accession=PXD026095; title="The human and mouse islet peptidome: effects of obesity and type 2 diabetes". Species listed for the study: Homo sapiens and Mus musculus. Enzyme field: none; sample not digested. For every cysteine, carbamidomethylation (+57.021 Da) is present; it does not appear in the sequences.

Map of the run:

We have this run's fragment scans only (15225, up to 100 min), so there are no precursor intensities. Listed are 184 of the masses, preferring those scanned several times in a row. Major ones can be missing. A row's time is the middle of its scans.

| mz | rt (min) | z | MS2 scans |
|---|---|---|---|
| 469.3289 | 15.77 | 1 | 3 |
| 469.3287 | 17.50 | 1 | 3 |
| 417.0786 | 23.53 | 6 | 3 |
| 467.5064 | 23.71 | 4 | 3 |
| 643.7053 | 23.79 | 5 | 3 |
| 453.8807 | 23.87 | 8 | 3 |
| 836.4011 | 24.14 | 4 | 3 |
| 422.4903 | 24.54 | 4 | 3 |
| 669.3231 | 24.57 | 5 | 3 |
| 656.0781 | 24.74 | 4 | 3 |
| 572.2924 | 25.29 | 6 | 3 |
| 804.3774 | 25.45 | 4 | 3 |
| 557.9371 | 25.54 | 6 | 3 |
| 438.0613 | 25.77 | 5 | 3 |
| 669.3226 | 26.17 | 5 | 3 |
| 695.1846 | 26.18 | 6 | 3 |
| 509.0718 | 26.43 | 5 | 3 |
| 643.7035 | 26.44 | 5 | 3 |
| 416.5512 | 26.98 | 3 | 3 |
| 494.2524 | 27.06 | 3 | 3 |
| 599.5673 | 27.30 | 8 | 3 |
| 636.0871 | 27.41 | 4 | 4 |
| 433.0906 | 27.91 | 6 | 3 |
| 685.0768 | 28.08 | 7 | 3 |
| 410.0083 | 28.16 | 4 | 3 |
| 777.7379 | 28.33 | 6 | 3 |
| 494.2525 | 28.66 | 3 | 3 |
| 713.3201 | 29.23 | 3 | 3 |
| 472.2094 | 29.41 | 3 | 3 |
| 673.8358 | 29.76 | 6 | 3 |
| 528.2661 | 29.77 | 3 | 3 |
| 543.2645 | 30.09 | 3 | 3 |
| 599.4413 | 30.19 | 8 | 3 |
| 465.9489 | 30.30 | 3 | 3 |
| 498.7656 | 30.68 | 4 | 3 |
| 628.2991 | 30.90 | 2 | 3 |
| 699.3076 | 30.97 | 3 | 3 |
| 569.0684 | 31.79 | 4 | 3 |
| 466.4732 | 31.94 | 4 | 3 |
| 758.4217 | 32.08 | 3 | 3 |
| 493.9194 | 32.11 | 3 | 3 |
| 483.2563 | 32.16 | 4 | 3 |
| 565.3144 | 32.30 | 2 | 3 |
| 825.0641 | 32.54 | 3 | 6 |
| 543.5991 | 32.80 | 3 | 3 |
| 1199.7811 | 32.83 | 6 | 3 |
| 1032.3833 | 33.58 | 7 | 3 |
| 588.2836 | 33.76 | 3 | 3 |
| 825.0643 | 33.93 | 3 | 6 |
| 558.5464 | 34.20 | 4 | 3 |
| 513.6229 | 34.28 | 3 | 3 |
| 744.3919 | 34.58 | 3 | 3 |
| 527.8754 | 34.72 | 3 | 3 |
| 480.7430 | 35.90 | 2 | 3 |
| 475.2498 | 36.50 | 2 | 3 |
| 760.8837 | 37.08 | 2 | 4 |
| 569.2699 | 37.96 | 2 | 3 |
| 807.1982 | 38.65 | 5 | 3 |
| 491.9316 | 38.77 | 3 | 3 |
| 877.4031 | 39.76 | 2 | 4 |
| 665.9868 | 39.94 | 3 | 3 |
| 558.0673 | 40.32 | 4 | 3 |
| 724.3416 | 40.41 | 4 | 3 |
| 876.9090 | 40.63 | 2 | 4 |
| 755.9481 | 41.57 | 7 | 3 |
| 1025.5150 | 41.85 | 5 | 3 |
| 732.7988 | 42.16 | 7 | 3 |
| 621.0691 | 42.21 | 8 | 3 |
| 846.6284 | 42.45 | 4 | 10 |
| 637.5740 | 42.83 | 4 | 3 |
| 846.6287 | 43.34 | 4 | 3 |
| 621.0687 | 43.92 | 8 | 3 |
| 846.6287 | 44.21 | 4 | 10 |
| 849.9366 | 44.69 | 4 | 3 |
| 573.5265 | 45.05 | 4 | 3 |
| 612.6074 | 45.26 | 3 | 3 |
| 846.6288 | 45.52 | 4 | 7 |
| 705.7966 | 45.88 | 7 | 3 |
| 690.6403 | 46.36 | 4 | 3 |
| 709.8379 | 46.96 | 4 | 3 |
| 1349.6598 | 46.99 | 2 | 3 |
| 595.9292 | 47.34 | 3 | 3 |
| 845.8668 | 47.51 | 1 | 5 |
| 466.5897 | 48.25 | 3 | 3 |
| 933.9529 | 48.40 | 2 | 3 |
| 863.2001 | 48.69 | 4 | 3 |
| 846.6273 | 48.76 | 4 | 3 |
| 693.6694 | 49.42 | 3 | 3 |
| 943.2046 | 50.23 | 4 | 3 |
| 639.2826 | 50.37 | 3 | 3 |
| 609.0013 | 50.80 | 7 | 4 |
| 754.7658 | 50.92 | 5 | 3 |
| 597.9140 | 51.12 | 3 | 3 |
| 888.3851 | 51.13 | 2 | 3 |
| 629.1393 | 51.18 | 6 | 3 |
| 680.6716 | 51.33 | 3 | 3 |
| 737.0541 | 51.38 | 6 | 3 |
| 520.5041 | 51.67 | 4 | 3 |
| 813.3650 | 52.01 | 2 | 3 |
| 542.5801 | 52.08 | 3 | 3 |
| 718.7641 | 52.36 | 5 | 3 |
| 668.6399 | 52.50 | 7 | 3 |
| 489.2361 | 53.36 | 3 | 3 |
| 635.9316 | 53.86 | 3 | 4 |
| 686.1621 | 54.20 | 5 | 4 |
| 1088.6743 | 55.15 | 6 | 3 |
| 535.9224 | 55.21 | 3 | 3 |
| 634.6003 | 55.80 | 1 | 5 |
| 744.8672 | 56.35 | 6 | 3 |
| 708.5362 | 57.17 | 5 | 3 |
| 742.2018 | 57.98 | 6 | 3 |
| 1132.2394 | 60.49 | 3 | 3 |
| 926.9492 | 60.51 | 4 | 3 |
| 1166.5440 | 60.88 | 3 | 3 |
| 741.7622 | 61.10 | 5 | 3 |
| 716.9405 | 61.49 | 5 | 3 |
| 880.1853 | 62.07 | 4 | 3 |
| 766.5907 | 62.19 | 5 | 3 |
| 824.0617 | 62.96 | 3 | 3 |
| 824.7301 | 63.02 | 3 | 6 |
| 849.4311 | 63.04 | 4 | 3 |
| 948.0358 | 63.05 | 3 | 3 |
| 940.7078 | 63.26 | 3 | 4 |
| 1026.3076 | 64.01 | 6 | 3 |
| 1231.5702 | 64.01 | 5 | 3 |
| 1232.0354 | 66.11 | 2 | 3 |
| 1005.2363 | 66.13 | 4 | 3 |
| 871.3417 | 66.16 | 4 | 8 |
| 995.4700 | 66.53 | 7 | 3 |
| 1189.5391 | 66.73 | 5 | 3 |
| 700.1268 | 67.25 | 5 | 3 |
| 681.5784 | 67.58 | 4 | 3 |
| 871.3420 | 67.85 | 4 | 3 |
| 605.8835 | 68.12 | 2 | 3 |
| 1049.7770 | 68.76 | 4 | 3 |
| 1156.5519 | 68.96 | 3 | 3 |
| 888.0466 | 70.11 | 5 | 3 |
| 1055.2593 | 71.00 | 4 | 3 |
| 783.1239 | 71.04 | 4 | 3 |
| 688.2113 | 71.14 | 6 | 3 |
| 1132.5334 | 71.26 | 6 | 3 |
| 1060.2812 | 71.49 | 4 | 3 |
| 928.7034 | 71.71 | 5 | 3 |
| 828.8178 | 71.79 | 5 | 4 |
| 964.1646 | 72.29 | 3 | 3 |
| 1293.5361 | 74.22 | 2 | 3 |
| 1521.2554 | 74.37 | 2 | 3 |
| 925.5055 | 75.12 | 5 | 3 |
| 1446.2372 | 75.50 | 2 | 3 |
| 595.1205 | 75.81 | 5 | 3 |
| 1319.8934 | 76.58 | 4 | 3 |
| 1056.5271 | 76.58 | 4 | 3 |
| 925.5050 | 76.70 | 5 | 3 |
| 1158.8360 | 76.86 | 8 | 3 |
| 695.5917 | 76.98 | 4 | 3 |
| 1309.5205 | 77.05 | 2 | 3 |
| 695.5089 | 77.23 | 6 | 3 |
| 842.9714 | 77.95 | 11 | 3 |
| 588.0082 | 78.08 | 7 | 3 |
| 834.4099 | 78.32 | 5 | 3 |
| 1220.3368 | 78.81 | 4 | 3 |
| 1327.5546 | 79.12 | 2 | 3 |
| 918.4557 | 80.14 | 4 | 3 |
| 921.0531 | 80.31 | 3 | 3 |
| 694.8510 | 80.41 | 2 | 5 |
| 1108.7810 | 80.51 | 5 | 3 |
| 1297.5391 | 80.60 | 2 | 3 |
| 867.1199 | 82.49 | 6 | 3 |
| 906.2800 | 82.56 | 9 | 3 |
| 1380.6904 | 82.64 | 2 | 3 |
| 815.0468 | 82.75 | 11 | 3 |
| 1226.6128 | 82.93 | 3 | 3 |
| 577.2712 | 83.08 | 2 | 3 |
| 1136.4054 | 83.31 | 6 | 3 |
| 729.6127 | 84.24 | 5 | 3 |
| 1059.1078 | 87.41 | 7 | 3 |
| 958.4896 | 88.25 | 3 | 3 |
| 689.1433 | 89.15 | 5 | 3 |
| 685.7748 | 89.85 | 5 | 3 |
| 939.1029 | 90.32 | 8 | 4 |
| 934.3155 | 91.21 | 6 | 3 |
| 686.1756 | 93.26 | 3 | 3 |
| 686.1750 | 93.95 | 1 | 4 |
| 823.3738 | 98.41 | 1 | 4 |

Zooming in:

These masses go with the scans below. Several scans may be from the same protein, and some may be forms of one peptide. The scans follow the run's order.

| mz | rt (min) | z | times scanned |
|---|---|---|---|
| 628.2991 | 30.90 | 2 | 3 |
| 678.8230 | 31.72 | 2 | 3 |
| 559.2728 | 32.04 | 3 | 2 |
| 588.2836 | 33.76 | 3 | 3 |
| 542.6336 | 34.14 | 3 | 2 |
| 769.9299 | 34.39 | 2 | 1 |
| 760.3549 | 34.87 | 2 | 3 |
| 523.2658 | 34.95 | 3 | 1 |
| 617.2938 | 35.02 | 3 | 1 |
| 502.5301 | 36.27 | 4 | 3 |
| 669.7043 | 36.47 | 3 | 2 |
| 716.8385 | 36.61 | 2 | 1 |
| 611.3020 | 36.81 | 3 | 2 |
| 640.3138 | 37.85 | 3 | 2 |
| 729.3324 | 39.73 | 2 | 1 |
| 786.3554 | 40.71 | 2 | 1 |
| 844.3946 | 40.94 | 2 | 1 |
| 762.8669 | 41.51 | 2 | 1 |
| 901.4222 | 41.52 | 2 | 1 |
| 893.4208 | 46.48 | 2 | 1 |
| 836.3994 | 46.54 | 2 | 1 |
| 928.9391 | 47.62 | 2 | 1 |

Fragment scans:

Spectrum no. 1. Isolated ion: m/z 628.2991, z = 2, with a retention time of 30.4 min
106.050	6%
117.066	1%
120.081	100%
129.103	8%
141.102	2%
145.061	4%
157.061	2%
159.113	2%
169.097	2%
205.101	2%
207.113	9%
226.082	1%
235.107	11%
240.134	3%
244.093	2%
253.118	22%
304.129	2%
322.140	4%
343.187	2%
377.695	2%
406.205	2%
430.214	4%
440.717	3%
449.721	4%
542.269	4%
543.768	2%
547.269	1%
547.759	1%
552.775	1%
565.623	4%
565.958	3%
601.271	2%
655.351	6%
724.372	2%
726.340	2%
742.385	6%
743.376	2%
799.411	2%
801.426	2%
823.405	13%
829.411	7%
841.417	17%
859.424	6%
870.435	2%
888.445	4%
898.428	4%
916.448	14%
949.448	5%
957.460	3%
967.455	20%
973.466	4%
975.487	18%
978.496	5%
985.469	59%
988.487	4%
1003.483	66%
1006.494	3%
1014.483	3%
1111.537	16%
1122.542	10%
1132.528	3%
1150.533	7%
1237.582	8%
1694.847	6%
Sequence: SGPGSRISSSSFS [99%]
Ions assigned: y1 at 106.050 | y2 at 253.118 | y8 at 870.435 | y9 at 957.460 | y10 at 1014.483 | y11 at 1111.537 | b2 at 145.061 | b6 at 542.269 | b7 at 655.351 | b8 at 742.385 | b9 at 829.411 | b10 at 916.448 | b11 at 1003.483 | b12 at 1150.533 | y2-18 at 235.107 | y3-18 at 322.140 | y11-18^2+ at 547.269 | y11-17^2+ at 547.759 | b8-18 at 724.372 | b9-18^2+ at 406.205 | b10-18 at 898.428 | b10-18^2+ at 449.721 | b11-18 at 985.469 | b12-18 at 1132.528 | a2 at 117.066 | a9 at 801.426 | a11 at 975.487 | immonium F at 120.081

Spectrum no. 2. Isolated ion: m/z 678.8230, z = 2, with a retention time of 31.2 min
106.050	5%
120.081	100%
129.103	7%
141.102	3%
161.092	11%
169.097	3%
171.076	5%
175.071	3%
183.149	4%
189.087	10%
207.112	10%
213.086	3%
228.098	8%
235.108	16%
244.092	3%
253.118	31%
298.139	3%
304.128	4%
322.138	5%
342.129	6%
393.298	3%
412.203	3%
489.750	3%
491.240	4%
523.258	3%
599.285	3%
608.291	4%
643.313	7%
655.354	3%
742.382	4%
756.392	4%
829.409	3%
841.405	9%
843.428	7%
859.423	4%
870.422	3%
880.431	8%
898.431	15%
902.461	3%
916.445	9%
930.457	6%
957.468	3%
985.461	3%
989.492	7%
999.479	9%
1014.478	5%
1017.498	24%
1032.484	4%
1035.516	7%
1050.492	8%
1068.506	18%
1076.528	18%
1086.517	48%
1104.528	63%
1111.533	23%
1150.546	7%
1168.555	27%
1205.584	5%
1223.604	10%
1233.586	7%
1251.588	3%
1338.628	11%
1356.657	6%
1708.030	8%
Compared with scan 1, the neutral mass is about 101.05 Da heavier. Recurring here: that scan's y1, y2, y8, y9, y10 and y11. Shifted by that mass: scan 1's b6 to 643.313 (b7 here), b7 to 756.392 (b8 here), b8 to 843.428 (b9 here), b9 to 930.457 (b10 here), b10 to 1017.498 (b11 here).
Sequence: TSGPGSRISSSSFS [99%]
Ions assigned: y1 at 106.050 | y2 at 253.118 | y8 at 870.422 | y9 at 957.468 | y10 at 1014.478 | y11 at 1111.533 | y12 at 1168.555 | b2 at 189.087 | b7 at 643.313 | b8 at 756.392 | b9 at 843.428 | b10 at 930.457 | b11 at 1017.498 | b12 at 1104.528 | b13 at 1251.588 | y2-18 at 235.108 | y3-18 at 322.138 | y12-18 at 1150.546 | b2-18 at 171.076 | b3-18 at 228.098 | b11-18 at 999.479 | b12-18 at 1086.517 | b13-18 at 1233.586 | a2 at 161.092 | a10 at 902.461 | a11 at 989.492 | a12 at 1076.528 | a13 at 1223.604 | int(SS) at 175.071 | immonium F at 120.081

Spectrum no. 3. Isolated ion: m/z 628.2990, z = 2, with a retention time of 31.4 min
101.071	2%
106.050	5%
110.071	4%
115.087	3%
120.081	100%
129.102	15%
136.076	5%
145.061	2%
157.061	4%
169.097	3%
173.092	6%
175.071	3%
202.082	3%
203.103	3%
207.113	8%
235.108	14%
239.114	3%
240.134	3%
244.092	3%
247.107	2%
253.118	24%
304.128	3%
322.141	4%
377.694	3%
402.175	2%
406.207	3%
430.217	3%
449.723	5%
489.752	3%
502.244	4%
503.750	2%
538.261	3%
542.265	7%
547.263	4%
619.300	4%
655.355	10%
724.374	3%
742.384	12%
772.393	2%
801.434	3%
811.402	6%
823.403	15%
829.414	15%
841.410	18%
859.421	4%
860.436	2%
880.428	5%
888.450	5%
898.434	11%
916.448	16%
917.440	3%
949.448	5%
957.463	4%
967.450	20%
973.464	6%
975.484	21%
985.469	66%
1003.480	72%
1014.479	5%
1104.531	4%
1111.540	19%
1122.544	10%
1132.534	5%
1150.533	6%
The same precursor as scan 1. The peaks in common include scan 1's b9, b10, b11, y1, y2, y9, y10 and y11.
Sequence: SGPGSRISSSSFS [99%]
Ions assigned: y1 at 106.050 | y2 at 253.118 | y9 at 957.463 | y10 at 1014.479 | y11 at 1111.540 | b2 at 145.061 | b6 at 542.265 | b7 at 655.355 | b8 at 742.384 | b9 at 829.414 | b10 at 916.448 | b11 at 1003.480 | b11^2+ at 502.244 | y2-18 at 235.108 | y3-18 at 322.141 | y11-18^2+ at 547.263 | b8-18 at 724.374 | b9-18 at 811.402 | b9-18^2+ at 406.207 | b10-18 at 898.434 | b10-18^2+ at 449.723 | b11-18 at 985.469 | b12-18 at 1132.534 | a10 at 888.450 | a11 at 975.484 | prec-18^2+ at 619.300 | int(SS-18) at 157.061 | int(SS) at 175.071 | immonium F at 120.081

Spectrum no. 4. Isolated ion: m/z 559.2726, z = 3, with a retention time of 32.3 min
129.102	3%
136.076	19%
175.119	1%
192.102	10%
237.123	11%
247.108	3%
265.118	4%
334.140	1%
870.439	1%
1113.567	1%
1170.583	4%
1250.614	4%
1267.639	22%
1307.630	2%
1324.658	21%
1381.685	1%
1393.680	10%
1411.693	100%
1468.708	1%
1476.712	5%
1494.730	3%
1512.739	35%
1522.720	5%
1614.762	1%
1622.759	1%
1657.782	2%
Sequence: YTSGPGSRISSSSFSR [99%]
Ions assigned: y1 at 175.119 | y8 at 870.439 | y10 at 1113.567 | y11 at 1170.583 | y12 at 1267.639 | y13 at 1324.658 | y14 at 1411.693 | y15 at 1512.739 | b2 at 265.118 | y12-17 at 1250.614 | y13-17 at 1307.630 | y14-18 at 1393.680 | y15-18 at 1494.730 | b2-18 at 247.108 | b3-18 at 334.140 | a2 at 237.123 | immonium Y at 136.076

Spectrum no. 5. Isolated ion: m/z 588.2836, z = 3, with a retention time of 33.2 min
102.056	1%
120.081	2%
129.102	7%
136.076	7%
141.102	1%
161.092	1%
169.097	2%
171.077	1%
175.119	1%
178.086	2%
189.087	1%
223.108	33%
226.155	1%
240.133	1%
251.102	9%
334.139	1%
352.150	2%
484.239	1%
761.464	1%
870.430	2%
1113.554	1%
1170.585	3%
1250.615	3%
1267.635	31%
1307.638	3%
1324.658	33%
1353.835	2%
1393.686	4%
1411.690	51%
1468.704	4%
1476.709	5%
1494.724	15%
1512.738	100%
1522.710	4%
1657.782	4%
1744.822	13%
Against scan 4, the neutral mass is about 87.03 Da heavier. The peaks in common include scan 4's y1, y8, y10, y11, y12, y13, y14 and y15. Shifted by that mass: that scan's b2 to 352.150 (b3 here).
Sequence: SYTSGPGSRISSSSFSR [99%]
Ions assigned: y1 at 175.119 | y8 at 870.430 | y10 at 1113.554 | y11 at 1170.585 | y12 at 1267.635 | y13 at 1324.658 | y14 at 1411.690 | y15 at 1512.738 | b2 at 251.102 | b3 at 352.150 | y12-17 at 1250.615 | y13-17 at 1307.638 | y14-18 at 1393.686 | y15-18 at 1494.724 | y16-18 at 1657.782 | b3-18 at 334.139 | a2 at 223.108 | int(TS-28) at 161.092 | int(TS-18) at 171.077 | int(TS) at 189.087 | immonium F at 120.081 | immonium Y at 136.076

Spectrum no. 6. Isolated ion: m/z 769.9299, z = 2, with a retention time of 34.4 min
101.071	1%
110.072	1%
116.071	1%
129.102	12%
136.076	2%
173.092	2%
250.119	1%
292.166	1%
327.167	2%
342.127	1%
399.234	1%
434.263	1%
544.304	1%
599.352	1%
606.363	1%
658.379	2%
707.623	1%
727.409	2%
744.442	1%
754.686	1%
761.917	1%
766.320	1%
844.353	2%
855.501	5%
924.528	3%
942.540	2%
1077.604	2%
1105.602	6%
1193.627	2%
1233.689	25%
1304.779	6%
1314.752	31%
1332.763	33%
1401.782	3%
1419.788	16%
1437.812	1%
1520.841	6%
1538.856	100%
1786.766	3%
Sequence: [Acetyl]-SIRVTQKSYKVST [99%]
Ions assigned: y4 at 434.263 | b3 at 399.234 | b5 at 599.352 | b6 at 727.409 | b7 at 855.501 | b8 at 942.540 | b9 at 1105.602 | b10 at 1233.689 | b11 at 1332.763 | b12 at 1419.788 | b8-18 at 924.528 | b9-18^2+ at 544.304 | b11-18 at 1314.752 | b11-17^2+ at 658.379 | b12-18 at 1401.782 | a9 at 1077.604 | prec at 1538.856 | int(YK) at 292.166 | immonium Q at 101.071 | immonium Y at 136.076

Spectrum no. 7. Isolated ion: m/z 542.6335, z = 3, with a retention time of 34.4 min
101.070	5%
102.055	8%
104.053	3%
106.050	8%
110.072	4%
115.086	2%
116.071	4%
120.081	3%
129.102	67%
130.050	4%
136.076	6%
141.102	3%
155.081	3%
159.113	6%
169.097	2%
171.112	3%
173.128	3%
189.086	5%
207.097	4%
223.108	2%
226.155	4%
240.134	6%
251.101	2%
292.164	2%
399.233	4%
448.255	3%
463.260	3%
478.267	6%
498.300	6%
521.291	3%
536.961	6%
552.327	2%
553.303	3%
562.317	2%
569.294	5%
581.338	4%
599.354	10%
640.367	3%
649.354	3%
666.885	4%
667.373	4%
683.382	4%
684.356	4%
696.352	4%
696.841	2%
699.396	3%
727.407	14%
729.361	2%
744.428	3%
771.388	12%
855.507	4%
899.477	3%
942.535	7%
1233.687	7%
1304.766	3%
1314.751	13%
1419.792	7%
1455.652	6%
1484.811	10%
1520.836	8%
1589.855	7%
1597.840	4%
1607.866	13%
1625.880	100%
Against scan 6, the neutral mass is about 87.03 Da heavier. The peaks in common include scan 6's b3, b5, b6, b7, b8, b10 and b12. Moved by the same mass: scan 6's y4 to 521.291 (y5 here).
Sequence: [Acetyl]-SIRVTQKSYKVSTS [99%]
Ions assigned: y1 at 106.050 | y2 at 207.097 | y5 at 521.291 | y6 at 684.356 | y7 at 771.388 | y8 at 899.477 | b1 at 130.050 | b3 at 399.233 | b4 at 498.300 | b5 at 599.354 | b6 at 727.407 | b7 at 855.507 | b8 at 942.535 | b9^2+ at 553.303 | b10 at 1233.687 | b11^2+ at 666.885 | b12 at 1419.792 | b13 at 1520.836 | y2-18 at 189.086 | y12-18^2+ at 683.382 | b5-18 at 581.338 | b8-17^2+ at 463.260 | b11-18 at 1314.751 | a1 at 102.055 | prec-17^3+ at 536.961 | prec at 1625.880 | int(SYKV) at 478.267 | immonium Q at 101.070 | immonium Y at 136.076

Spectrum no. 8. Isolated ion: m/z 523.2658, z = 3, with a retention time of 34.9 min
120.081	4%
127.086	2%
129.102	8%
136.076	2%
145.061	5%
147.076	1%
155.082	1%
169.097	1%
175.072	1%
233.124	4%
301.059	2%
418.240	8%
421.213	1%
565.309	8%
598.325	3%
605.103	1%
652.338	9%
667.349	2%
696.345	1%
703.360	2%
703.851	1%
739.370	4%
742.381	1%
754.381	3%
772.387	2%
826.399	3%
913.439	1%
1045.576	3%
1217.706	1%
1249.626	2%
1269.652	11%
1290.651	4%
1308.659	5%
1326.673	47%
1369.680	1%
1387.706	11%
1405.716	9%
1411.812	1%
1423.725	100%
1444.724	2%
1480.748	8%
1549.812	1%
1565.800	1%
Compared with scan 1, the neutral mass is about 312.19 Da heavier. Shared peaks include scan 1's b2 and b8. Shifted by that mass: that scan's y1 to 418.240 (y4 here), y2 to 565.309 (y5 here), y9 to 1269.652 (y12 here), y10 to 1326.673 (y13 here), y11 to 1423.725 (y14 here).
Sequence: SGPGSRISSSSFSRVG [95%]
Ions assigned: y4 at 418.240 | y5 at 565.309 | y6 at 652.338 | y7 at 739.370 | y8 at 826.399 | y9 at 913.439 | y12 at 1269.652 | y13 at 1326.673 | y14 at 1423.725 | y15 at 1480.748 | b2 at 145.061 | b8 at 742.381 | y13-18 at 1308.659 | y14-18 at 1405.716 | y14-18^2+ at 703.360 | y14-17^2+ at 703.851 | int(GP-28) at 127.086 | int(SS-28) at 147.076 | int(GP) at 155.082 | int(SS) at 175.072 | immonium F at 120.081

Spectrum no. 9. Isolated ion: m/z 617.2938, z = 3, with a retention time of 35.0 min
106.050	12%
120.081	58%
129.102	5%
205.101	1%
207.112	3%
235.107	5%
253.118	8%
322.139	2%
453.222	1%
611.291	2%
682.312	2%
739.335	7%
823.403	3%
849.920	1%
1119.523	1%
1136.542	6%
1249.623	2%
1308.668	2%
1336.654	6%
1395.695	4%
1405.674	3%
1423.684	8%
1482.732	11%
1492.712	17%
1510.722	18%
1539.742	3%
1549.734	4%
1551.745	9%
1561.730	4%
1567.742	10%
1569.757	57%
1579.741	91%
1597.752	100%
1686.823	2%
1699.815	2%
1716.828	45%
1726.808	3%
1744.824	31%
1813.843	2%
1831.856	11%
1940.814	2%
Against scan 2, this peptide measures about 493.23 Da heavier. Recurring here: that scan's y1 and y2. Moved by the same mass: that scan's b2 to 682.312 (b6 here), b7 to 1136.542 (b11 here), b8 to 1249.623 (b12 here), b9 to 1336.654 (b13 here), b10 to 1423.684 (b14 here).
Sequence: SRSYTSGPGSRISSSSFS [99%]
Ions assigned: y1 at 106.050 | y2 at 253.118 | b6 at 682.312 | b7 at 739.335 | b11 at 1136.542 | b12 at 1249.623 | b13 at 1336.654 | b14 at 1423.684 | b15 at 1510.722 | b16 at 1597.752 | b17 at 1744.824 | y2-18 at 235.107 | y3-18 at 322.139 | b11-17 at 1119.523 | b14-18 at 1405.674 | b15-18 at 1492.712 | b16-18 at 1579.741 | b17-18 at 1726.808 | a13 at 1308.668 | a14 at 1395.695 | a15 at 1482.732 | a16 at 1569.757 | a17 at 1716.828 | prec-18^3+ at 611.291 | immonium F at 120.081

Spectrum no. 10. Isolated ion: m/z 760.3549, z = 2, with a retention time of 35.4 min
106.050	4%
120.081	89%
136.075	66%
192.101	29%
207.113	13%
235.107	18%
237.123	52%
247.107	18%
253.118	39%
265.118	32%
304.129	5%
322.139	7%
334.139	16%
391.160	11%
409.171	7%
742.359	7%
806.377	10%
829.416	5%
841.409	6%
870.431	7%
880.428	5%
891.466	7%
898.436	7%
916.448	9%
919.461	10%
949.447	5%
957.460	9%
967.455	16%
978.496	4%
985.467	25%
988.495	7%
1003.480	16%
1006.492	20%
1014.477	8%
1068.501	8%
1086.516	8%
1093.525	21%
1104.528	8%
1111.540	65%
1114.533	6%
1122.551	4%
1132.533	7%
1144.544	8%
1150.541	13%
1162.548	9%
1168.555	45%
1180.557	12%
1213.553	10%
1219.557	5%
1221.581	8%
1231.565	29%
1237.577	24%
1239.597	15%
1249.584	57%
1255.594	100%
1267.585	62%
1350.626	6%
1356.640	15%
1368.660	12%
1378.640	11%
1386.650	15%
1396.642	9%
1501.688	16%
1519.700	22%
Relative to scan 4, this peptide measures about 156.10 Da lighter. Recurring here: scan 4's b2. Shifted by that mass: that scan's y10 to 957.460 (y9 here), y11 to 1014.477 (y10 here), y12 to 1111.540 (y11 here), y13 to 1168.555 (y12 here), y14 to 1255.594 (y13 here).
Sequence: YTSGPGSRISSSSFS [99%]
Ions assigned: y1 at 106.050 | y2 at 253.118 | y8 at 870.431 | y9 at 957.460 | y10 at 1014.477 | y11 at 1111.540 | y12 at 1168.555 | y13 at 1255.594 | y14 at 1356.640 | b2 at 265.118 | b4 at 409.171 | b8 at 806.377 | b9 at 919.461 | b10 at 1006.492 | b11 at 1093.525 | b12 at 1180.557 | b13 at 1267.585 | y2-18 at 235.107 | y3-18 at 322.139 | y12-18 at 1150.541 | y13-18 at 1237.577 | b2-18 at 247.107 | b3-18 at 334.139 | b4-18 at 391.160 | b12-18 at 1162.548 | b13-18 at 1249.584 | b14-18 at 1396.642 | a2 at 237.123 | a9 at 891.466 | a10 at 978.496 | a13 at 1239.597 | prec at 1519.700 | immonium F at 120.081 | immonium Y at 136.075

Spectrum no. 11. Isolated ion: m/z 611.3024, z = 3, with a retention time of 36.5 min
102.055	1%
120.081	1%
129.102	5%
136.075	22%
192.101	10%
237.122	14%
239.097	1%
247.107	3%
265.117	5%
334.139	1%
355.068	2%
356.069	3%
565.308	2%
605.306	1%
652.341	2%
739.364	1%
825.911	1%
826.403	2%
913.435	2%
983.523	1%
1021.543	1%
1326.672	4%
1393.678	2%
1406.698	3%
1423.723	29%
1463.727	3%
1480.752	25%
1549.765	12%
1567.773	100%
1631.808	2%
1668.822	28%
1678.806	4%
Compared with scan 4, the neutral mass is about 156.09 Da heavier. Recurring here: that scan's b2. Shifted by that mass: that scan's y11 to 1326.672 (y13 here), y12 to 1423.723 (y14 here), y13 to 1480.752 (y15 here), y14 to 1567.773 (y16 here), y15 to 1668.822 (y17 here).
Sequence: YTSGPGSRISSSSFSRVG [99%]
Ions assigned: y5 at 565.308 | y6 at 652.341 | y7 at 739.364 | y8 at 826.403 | y9 at 913.435 | y13 at 1326.672 | y14 at 1423.723 | y15 at 1480.752 | y16 at 1567.773 | y17 at 1668.822 | b2 at 265.117 | y14-17 at 1406.698 | y15-17 at 1463.727 | y16-18 at 1549.765 | y17-18^2+ at 825.911 | b2-18 at 247.107 | b3-18 at 334.139 | a2 at 237.122 | immonium F at 120.081 | immonium Y at 136.075

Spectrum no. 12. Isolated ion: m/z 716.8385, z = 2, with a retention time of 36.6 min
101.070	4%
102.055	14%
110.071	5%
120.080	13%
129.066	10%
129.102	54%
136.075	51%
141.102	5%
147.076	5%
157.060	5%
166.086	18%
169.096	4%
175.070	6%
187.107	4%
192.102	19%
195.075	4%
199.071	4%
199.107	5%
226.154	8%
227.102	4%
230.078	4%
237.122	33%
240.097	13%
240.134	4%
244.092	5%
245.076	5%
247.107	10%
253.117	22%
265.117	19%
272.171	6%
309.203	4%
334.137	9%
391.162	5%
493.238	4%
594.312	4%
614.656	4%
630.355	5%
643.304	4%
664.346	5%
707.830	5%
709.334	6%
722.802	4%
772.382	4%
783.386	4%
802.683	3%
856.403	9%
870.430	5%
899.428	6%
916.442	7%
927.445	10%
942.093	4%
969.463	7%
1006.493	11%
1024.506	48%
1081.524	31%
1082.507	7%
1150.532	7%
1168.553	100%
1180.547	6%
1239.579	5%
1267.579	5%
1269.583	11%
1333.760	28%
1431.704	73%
Compared with scan 10, the neutral mass is about 87.03 Da lighter. Shared peaks include that scan's b2, b10, b12 and b13. Shifted by that mass: that scan's y2 to 166.086 (y1 here), y8 to 783.386 (y7 here), y9 to 870.430 (y8 here), y10 to 927.445 (y9 here), y11 to 1024.506 (y10 here).
Sequence: YTSGPGSRISSSSF [99%]
Ions assigned: y1 at 166.086 | y2 at 253.117 | y7 at 783.386 | y8 at 870.430 | y9 at 927.445 | y10 at 1024.506 | y11 at 1081.524 | y12 at 1168.553 | y13 at 1269.583 | b2 at 265.117 | b10 at 1006.493 | b12 at 1180.547 | b13 at 1267.579 | y12-18 at 1150.532 | b2-18 at 247.107 | b3-18 at 334.137 | b4-18 at 391.162 | a2 at 237.122 | prec-18^2+ at 707.830 | int(SS-28) at 147.076 | int(SS-18) at 157.060 | int(SS) at 175.070 | immonium F at 120.080 | immonium Y at 136.075

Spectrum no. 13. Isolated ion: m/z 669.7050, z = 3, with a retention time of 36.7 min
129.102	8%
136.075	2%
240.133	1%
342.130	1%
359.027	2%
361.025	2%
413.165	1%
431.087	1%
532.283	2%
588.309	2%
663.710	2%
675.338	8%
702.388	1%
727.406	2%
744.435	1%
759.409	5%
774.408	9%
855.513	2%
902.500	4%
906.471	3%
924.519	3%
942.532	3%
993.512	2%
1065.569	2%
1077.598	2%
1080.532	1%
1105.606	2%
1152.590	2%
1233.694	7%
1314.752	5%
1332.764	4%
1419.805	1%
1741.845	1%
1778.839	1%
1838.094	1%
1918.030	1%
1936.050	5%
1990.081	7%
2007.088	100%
Compared with scan 7, this peptide measures about 381.21 Da heavier. Shared peaks include scan 7's b6, b7, b8, b10 and b12. Shifted by that mass: that scan's y2 to 588.309 (y6 here), y5 to 902.500 (y9 here), y6 to 1065.569 (y10 here), y7 to 1152.590 (y11 here).
Sequence: [Acetyl]-SIRVTQKSYKVSTSGPRA [90%]
Ions assigned: y6 at 588.309 | y7 at 675.338 | y8 at 774.408 | y9 at 902.500 | y10 at 1065.569 | y11 at 1152.590 | b6 at 727.406 | b7 at 855.513 | b8 at 942.532 | b9 at 1105.606 | b10 at 1233.694 | b11 at 1332.764 | b12 at 1419.805 | b17 at 1918.030 | b8-18 at 924.519 | b11-18 at 1314.752 | a9 at 1077.598 | prec-18^3+ at 663.710 | prec at 2007.088 | immonium Y at 136.075

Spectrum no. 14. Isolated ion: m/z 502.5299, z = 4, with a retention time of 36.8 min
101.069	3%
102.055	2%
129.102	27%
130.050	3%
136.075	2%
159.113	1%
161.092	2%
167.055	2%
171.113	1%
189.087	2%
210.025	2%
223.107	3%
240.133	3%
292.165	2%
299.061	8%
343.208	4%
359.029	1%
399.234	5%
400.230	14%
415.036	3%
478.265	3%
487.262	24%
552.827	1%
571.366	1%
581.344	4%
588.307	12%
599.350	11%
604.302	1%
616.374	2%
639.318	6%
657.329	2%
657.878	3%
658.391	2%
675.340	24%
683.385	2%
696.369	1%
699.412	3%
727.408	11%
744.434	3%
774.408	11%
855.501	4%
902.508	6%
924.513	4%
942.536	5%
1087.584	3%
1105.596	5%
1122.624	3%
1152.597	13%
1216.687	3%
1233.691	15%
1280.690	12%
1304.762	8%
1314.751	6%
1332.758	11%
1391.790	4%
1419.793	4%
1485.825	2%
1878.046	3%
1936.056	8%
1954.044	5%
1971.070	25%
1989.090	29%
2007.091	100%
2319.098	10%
Same neutral mass as scan 13, in a different charge state and at about the same time. Shared peaks include scan 13's b10, b11, b12, y6, y7, y8, y9 and y11.
Sequence: [Acetyl]-SIRVTQKSYKVSTSGPRA [99%]
Ions assigned: y3 at 343.208 | y4 at 400.230 | y5 at 487.262 | y6 at 588.307 | y7 at 675.340 | y8 at 774.408 | y9 at 902.508 | y11 at 1152.597 | y12 at 1280.690 | y17 at 1878.046 | b1 at 130.050 | b3 at 399.234 | b5 at 599.350 | b6 at 727.408 | b7 at 855.501 | b8 at 942.536 | b9 at 1105.596 | b10 at 1233.691 | b11 at 1332.758 | b12 at 1419.793 | y7-18 at 657.329 | y13-17^2+ at 696.369 | b5-18 at 581.344 | b9-18 at 1087.584 | b11-18 at 1314.751 | b11-18^2+ at 657.878 | a1 at 102.055 | a6 at 699.412 | a11 at 1304.762 | a12 at 1391.790 | prec at 2007.091 | int(ST-28) at 161.092 | int(ST) at 189.087 | int(YK) at 292.165 | int(SYKV) at 478.265 | immonium Q at 101.069 | immonium Y at 136.075

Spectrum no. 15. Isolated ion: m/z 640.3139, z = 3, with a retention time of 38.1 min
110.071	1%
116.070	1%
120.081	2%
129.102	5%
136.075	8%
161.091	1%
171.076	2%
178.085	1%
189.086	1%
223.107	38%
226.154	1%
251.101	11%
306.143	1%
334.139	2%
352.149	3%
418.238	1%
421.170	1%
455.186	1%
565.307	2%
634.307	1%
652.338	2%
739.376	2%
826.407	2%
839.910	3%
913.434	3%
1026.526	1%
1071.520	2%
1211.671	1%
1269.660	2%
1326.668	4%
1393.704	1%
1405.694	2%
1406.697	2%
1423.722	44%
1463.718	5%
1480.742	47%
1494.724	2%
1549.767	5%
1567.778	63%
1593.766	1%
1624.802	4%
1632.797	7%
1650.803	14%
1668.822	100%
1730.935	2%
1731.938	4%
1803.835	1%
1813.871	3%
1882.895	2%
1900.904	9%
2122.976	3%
Compared with scan 11, this peptide measures about 87.03 Da heavier. Shared peaks include that scan's y7, y8, y9, y13, y14, y15, y16 and y17. Shifted by that mass: that scan's b2 to 352.149 (b3 here).
Sequence: SYTSGPGSRISSSSFSRVG [99%]
Ions assigned: y4 at 418.238 | y5 at 565.307 | y6 at 652.338 | y7 at 739.376 | y8 at 826.407 | y9 at 913.434 | y10 at 1026.526 | y12 at 1269.660 | y13 at 1326.668 | y14 at 1423.722 | y15 at 1480.742 | y16 at 1567.778 | y17 at 1668.822 | b2 at 251.101 | b3 at 352.149 | y14-17 at 1406.697 | y15-17 at 1463.718 | y16-18 at 1549.767 | y17-18 at 1650.803 | y18-18 at 1813.871 | b3-18 at 334.139 | b4-18 at 421.170 | a2 at 223.107 | int(TS-28) at 161.091 | int(TS-18) at 171.076 | int(TS) at 189.086 | immonium F at 120.081 | immonium Y at 136.075

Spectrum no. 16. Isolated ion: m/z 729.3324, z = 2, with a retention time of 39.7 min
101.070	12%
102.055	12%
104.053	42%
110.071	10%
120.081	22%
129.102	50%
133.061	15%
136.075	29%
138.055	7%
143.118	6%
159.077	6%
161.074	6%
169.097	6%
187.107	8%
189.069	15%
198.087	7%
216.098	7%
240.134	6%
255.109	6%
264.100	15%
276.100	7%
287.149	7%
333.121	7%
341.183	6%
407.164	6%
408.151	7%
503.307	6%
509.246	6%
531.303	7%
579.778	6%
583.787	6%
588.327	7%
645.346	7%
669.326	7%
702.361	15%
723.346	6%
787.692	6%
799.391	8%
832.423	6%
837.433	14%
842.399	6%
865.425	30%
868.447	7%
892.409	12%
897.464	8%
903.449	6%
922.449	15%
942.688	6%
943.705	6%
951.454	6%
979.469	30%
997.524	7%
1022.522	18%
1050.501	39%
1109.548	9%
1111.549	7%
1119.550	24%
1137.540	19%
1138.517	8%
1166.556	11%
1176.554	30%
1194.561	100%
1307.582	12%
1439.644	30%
Sequence: FRGGLGGGYGGASGMGG [99%]
Ions assigned: y2 at 133.061 | y3 at 264.100 | y5 at 408.151 | b5 at 531.303 | b6 at 588.327 | b7 at 645.346 | b8 at 702.361 | b9 at 865.425 | b10 at 922.449 | b11 at 979.469 | b12 at 1050.501 | b13 at 1137.540 | b14 at 1194.561 | b2-17 at 287.149 | b14-18 at 1176.554 | b15-18 at 1307.582 | a5 at 503.307 | a9 at 837.433 | a13 at 1109.548 | int(AS) at 159.077 | int(GM-28) at 161.074 | int(GM) at 189.069 | int(GAS-18) at 198.087 | int(GAS) at 216.098 | int(SGM) at 276.100 | int(SGMG) at 333.121 | immonium M at 104.053 | immonium F at 120.081 | immonium Y at 136.075

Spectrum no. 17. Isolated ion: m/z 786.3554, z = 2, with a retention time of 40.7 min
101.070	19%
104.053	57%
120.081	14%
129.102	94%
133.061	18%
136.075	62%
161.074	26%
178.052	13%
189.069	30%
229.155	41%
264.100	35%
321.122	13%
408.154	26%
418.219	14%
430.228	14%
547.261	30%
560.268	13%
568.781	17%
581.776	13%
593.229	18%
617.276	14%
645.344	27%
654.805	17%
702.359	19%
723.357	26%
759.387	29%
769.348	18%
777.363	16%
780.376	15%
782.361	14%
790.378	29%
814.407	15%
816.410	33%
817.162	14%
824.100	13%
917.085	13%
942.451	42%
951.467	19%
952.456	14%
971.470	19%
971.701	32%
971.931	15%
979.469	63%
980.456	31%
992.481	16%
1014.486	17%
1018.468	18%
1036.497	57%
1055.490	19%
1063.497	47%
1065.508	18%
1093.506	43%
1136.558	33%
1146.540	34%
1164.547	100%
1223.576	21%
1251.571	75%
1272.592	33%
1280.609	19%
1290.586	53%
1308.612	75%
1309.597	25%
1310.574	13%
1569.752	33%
Against scan 16, this peptide measures about 114.05 Da heavier. The peaks in common include scan 16's y2, y3 and y5. Shifted by that mass: scan 16's b5 to 645.344 (b6 here), b6 to 702.359 (b7 here), b7 to 759.387 (b8 here), b8 to 816.410 (b9 here), b9 to 979.469 (b10 here).
Sequence: NFRGGLGGGYGGASGMGG [99%]
Ions assigned: y2 at 133.061 | y3 at 264.100 | y4 at 321.122 | y5 at 408.154 | y8 at 593.229 | y16 at 1310.574 | b3 at 418.219 | b6 at 645.344 | b7 at 702.359 | b8 at 759.387 | b9 at 816.410 | b10 at 979.469 | b11 at 1036.497 | b12 at 1093.506 | b12^2+ at 547.261 | b13 at 1164.547 | b14 at 1251.571 | b15 at 1308.612 | b15^2+ at 654.805 | b11-18 at 1018.468 | b13-18 at 1146.540 | b15-18 at 1290.586 | a13 at 1136.558 | a15 at 1280.609 | int(GM-28) at 161.074 | int(GM) at 189.069 | immonium M at 104.053 | immonium F at 120.081 | immonium Y at 136.075

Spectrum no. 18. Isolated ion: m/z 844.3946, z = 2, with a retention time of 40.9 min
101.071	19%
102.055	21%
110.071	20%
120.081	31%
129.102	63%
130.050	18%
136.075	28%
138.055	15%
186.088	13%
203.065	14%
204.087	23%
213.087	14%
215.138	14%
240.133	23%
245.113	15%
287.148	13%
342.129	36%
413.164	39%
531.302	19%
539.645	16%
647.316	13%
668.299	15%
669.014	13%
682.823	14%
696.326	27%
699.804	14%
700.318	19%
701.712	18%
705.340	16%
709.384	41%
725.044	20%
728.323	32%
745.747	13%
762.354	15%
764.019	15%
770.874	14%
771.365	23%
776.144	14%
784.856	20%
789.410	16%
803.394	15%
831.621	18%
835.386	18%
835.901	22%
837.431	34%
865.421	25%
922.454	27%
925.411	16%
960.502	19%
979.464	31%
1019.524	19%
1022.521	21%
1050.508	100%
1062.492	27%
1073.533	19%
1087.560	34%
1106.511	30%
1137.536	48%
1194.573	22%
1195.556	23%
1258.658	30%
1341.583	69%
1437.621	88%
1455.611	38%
Against scan 16, the neutral mass is about 230.12 Da heavier. Recurring here: scan 16's b5, b9, b10, b11, b12, b13 and b14.
Sequence: FRGGLGGGYGGASGM[Oxidation]GGIT [99%]
Ions assigned: y18^2+ at 770.874 | b5 at 531.302 | b9 at 865.421 | b10 at 922.454 | b11 at 979.464 | b12 at 1050.508 | b13 at 1137.536 | b14 at 1194.573 | b15 at 1341.583 | b16^2+ at 699.804 | b17 at 1455.611 | b17^2+ at 728.323 | b18^2+ at 784.856 | y1-18 at 102.055 | y2-18 at 215.138 | y18-17^2+ at 762.354 | b2-17 at 287.148 | b17-18 at 1437.621 | a9 at 837.431 | prec-18^2+ at 835.386 | int(GGA) at 186.088 | immonium F at 120.081 | immonium Y at 136.075

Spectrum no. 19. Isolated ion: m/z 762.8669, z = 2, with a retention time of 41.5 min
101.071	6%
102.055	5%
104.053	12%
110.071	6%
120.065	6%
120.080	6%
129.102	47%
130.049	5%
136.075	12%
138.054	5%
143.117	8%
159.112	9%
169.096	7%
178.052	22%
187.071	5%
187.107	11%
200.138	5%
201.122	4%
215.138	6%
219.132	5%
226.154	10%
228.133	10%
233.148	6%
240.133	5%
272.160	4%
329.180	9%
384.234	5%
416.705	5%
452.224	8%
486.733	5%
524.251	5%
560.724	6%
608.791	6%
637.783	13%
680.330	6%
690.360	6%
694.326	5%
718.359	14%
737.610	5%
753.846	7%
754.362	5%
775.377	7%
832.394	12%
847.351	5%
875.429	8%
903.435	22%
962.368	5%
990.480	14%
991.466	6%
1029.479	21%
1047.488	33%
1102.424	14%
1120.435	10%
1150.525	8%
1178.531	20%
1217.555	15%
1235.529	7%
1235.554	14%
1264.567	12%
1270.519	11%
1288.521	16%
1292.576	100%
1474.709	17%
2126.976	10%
Sequence: RGGLGGGYGGASGMGGIT [99%]
Ions assigned: y1 at 120.065 | y2 at 233.148 | b4 at 384.234 | b8 at 718.359 | b9 at 775.377 | b10 at 832.394 | b10^2+ at 416.705 | b11 at 903.435 | b11^2+ at 452.224 | b12 at 990.480 | b13 at 1047.488 | b13^2+ at 524.251 | b14 at 1178.531 | b15 at 1235.554 | b16 at 1292.576 | y1-18 at 102.055 | y2-18 at 215.138 | y3-18 at 272.160 | y4-18 at 329.180 | b12-18^2+ at 486.733 | b13-18 at 1029.479 | b15-18 at 1217.555 | b16-18^2+ at 637.783 | b17-18^2+ at 694.326 | a8 at 690.360 | int(GGL) at 228.133 | immonium M at 104.053 | immonium Y at 136.075

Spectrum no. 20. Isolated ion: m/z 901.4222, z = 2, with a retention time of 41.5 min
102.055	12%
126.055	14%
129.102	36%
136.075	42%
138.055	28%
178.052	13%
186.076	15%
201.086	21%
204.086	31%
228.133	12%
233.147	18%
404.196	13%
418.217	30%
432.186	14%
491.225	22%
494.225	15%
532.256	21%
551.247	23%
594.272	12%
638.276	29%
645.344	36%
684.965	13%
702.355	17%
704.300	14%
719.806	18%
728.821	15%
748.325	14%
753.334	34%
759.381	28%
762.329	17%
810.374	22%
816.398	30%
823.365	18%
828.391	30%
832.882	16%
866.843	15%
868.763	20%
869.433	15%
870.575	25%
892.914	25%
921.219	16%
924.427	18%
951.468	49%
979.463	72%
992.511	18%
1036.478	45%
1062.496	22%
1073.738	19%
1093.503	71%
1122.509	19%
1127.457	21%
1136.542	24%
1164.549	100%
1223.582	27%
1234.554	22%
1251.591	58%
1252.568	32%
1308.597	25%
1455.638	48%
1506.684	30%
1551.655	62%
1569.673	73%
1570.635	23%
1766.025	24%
Relative to scan 18, the neutral mass is about 114.06 Da heavier. Moved by the same mass: scan 18's b5 to 645.344 (b6 here), b9 to 979.463 (b10 here), b11 to 1093.503 (b12 here), b12 to 1164.549 (b13 here), b13 to 1251.591 (b14 here).
Sequence: NFRGGLGGGYGGASGM[Oxidation]GGIT [99%]
Ions assigned: y2 at 233.147 | y5 at 494.225 | y6 at 551.247 | y7 at 638.276 | y10 at 823.365 | b3 at 418.217 | b5 at 532.256 | b6 at 645.344 | b7 at 702.355 | b8 at 759.381 | b9 at 816.398 | b10 at 979.463 | b11 at 1036.478 | b12 at 1093.503 | b13 at 1164.549 | b14 at 1251.591 | b15 at 1308.597 | b16 at 1455.638 | b18 at 1569.673 | y1-18 at 102.055 | y9-18 at 748.325 | y15-18 at 1252.568 | y18-17^2+ at 762.329 | b14-17 at 1234.554 | b16-17^2+ at 719.806 | b18-18 at 1551.655 | b19-18^2+ at 832.882 | a10 at 951.468 | a14 at 1223.582 | prec-17^2+ at 892.914 | int(GGL) at 228.133 | immonium Y at 136.075

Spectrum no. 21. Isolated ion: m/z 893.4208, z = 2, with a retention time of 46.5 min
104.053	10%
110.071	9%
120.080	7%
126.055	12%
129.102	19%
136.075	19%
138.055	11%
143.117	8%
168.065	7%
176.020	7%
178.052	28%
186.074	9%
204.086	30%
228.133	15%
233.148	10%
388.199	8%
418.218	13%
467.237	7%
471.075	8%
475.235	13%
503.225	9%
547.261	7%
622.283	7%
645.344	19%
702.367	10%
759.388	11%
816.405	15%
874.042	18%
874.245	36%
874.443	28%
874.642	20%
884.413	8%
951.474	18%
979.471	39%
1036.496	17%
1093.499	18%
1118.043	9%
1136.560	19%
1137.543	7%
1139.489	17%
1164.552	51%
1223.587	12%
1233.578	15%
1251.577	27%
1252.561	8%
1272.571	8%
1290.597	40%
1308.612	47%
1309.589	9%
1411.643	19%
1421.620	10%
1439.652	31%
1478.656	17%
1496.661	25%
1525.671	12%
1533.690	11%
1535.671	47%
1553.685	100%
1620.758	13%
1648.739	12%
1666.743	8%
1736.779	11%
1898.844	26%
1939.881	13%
Relative to scan 20, this peptide measures about 16.00 Da lighter. The peaks in common include that scan's b9, b10, b11, b12, b13, b14, b15 and y2. Moved by the same mass: scan 20's b16 to 1439.652, b18 to 1553.685, y7 to 622.283.
Sequence: NFRGGLGGGYGGASGMGGIT [99%]
Ions assigned: y2 at 233.148 | y7 at 622.283 | b3 at 418.218 | b4 at 475.235 | b6 at 645.344 | b7 at 702.367 | b8 at 759.388 | b9 at 816.405 | b10 at 979.471 | b11 at 1036.496 | b12 at 1093.499 | b12^2+ at 547.261 | b13 at 1164.552 | b14 at 1251.577 | b15 at 1308.612 | b16 at 1439.652 | b17 at 1496.661 | b18 at 1553.685 | b19 at 1666.743 | b14-18 at 1233.578 | b15-18 at 1290.597 | b16-18 at 1421.620 | b17-18 at 1478.656 | b18-18 at 1535.671 | b19-18 at 1648.739 | a10 at 951.474 | a13 at 1136.560 | a14 at 1223.587 | a16 at 1411.643 | prec-18^2+ at 884.413 | int(GGL) at 228.133 | immonium M at 104.053 | immonium F at 120.080 | immonium Y at 136.075

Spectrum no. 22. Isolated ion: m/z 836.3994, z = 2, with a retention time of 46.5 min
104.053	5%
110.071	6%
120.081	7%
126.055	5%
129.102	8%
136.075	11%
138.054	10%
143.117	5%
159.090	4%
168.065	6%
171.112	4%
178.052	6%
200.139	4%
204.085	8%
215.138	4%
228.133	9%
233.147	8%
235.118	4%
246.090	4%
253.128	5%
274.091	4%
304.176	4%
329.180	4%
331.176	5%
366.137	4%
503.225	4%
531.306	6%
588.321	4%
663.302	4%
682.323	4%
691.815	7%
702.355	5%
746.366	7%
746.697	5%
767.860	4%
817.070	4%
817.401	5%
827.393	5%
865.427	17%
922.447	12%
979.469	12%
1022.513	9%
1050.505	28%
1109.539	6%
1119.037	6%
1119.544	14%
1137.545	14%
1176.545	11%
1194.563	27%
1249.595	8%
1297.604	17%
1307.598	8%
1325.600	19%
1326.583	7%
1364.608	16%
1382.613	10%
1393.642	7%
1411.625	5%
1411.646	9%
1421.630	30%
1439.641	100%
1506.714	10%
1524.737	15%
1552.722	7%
Compared with scan 18, this peptide measures about 15.99 Da lighter. Shared peaks include scan 18's b5, b9, b10, b11, b12, b13 and b14. Moved by the same mass, divided by the ion's charge: scan 18's b15 to 1325.600, b16^2+ to 691.815, b17 to 1439.641.
Sequence: FRGGLGGGYGGASGMGGIT [99%]
Ions assigned: y2 at 233.147 | b2 at 304.176 | b5 at 531.306 | b6 at 588.321 | b9 at 865.427 | b10 at 922.447 | b11 at 979.469 | b12 at 1050.505 | b13 at 1137.545 | b14 at 1194.563 | b15 at 1325.600 | b15^2+ at 663.302 | b16 at 1382.613 | b16^2+ at 691.815 | b17 at 1439.641 | b18 at 1552.722 | y2-18 at 215.138 | y4-18 at 329.180 | y18-18 at 1506.714 | b14-18 at 1176.545 | b15-18 at 1307.598 | b16-18 at 1364.608 | b17-18 at 1421.630 | b18-18^2+ at 767.860 | a12 at 1022.513 | a13 at 1109.539 | a15 at 1297.604 | a17 at 1411.646 | a18 at 1524.737 | prec-18^2+ at 827.393 | int(GL-28) at 143.117 | int(GL) at 171.112 | int(GGL) at 228.133 | int(GMG) at 246.090 | immonium M at 104.053 | immonium F at 120.081 | immonium Y at 136.075

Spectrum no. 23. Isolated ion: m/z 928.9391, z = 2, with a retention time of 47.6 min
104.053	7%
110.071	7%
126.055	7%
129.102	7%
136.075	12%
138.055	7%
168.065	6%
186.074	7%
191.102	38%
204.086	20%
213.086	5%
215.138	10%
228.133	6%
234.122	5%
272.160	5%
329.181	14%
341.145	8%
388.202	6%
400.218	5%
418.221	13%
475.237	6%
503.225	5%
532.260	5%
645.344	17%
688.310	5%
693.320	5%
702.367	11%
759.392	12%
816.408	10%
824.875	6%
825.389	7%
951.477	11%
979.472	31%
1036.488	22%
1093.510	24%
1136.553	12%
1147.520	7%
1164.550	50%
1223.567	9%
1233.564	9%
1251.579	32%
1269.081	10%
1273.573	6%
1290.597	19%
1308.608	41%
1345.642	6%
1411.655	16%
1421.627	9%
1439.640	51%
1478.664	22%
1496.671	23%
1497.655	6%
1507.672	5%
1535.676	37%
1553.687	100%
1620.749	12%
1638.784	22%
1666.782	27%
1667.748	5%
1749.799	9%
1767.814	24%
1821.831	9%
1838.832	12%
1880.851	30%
Against scan 21, this peptide measures about 71.04 Da heavier. Recurring here: that scan's b11, b12, b13, b14, b15, b16, b17 and b18. Moved by the same mass: that scan's y7 to 693.320 (y8 here).
Sequence: NFRGGLGGGYGGASGMGGITA [99%]
Ions assigned: y2 at 191.102 | y8 at 693.320 | b3 at 418.221 | b4 at 475.237 | b5 at 532.260 | b6 at 645.344 | b7 at 702.367 | b8 at 759.392 | b9 at 816.408 | b10 at 979.472 | b11 at 1036.488 | b12 at 1093.510 | b13 at 1164.550 | b14 at 1251.579 | b15 at 1308.608 | b16 at 1439.640 | b17 at 1496.671 | b18 at 1553.687 | b19 at 1666.782 | b20 at 1767.814 | y5-18 at 400.218 | b13-17 at 1147.520 | b14-18 at 1233.564 | b15-18 at 1290.597 | b16-18 at 1421.627 | b17-18 at 1478.664 | b18-18 at 1535.676 | b19-18^2+ at 824.875 | b20-18 at 1749.799 | a2 at 234.122 | a10 at 951.477 | a13 at 1136.553 | a16 at 1411.655 | a19 at 1638.784 | int(IT) at 215.138 | int(GGL) at 228.133 | int(GIT) at 272.160 | int(GGIT) at 329.181 | immonium M at 104.053 | immonium Y at 136.075

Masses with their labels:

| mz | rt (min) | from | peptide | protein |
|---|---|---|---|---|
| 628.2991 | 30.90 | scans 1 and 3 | SGPGSRISSSSFS | KRT8 (or a close relative) |
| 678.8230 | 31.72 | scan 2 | TSGPGSRISSSSFS | KRT8 (or a close relative) |
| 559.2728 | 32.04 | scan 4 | YTSGPGSRISSSSFSR | KRT8 (or a close relative) |
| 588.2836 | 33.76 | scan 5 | SYTSGPGSRISSSSFSR | KRT8 (or a close relative) |
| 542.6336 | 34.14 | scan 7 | [Acetyl]-SIRVTQKSYKVSTS | KRT8 (or a close relative) |
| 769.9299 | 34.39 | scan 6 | [Acetyl]-SIRVTQKSYKVST | KRT8 (or a close relative) |
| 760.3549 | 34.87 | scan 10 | YTSGPGSRISSSSFS | KRT8 (or a close relative) |
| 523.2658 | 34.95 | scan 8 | SGPGSRISSSSFSRVG | KRT8 (or a close relative) |
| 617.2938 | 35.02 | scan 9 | SRSYTSGPGSRISSSSFS | KRT8 (or a close relative) |
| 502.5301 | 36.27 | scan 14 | [Acetyl]-SIRVTQKSYKVSTSGPRA | KRT8 (or a close relative) |
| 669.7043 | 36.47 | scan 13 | [Acetyl]-SIRVTQKSYKVSTSGPRA | KRT8 (or a close relative) |
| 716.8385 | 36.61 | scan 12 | YTSGPGSRISSSSF | KRT8 (or a close relative) |
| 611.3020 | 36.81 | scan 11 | YTSGPGSRISSSSFSRVG | KRT8 (or a close relative) |
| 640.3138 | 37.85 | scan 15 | SYTSGPGSRISSSSFSRVG | KRT8 (or a close relative) |
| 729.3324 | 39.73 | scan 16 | FRGGLGGGYGGASGMGG | KRT8 (or a close relative) |
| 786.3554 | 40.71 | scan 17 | NFRGGLGGGYGGASGMGG | KRT8 (or a close relative) |
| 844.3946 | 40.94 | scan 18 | FRGGLGGGYGGASGM[Oxidation]GGIT | KRT8 (or a close relative) |
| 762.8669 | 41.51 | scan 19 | RGGLGGGYGGASGMGGIT | KRT8 (or a close relative) |
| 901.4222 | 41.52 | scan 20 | NFRGGLGGGYGGASGM[Oxidation]GGIT | KRT8 (or a close relative) |
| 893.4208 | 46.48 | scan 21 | NFRGGLGGGYGGASGMGGIT | KRT8 (or a close relative) |
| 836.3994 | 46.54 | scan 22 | FRGGLGGGYGGASGMGGIT | KRT8 (or a close relative) |
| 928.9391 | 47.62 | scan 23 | NFRGGLGGGYGGASGMGGITA | KRT8 (or a close relative) |

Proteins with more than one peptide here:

- Scans 1, 2, 3, 4, 5, 6, 7, 8, 9, 10, 11, 12, 13, 14, 15, 16, 17, 18, 19, 20, 21, 22 and 23: 19 peptides of Keratin, type II cytoskeletal 8 (KRT8, P05787, Homo sapiens). These scans cover residues 2-19, 22-42 and 45-65 of its 483 residues.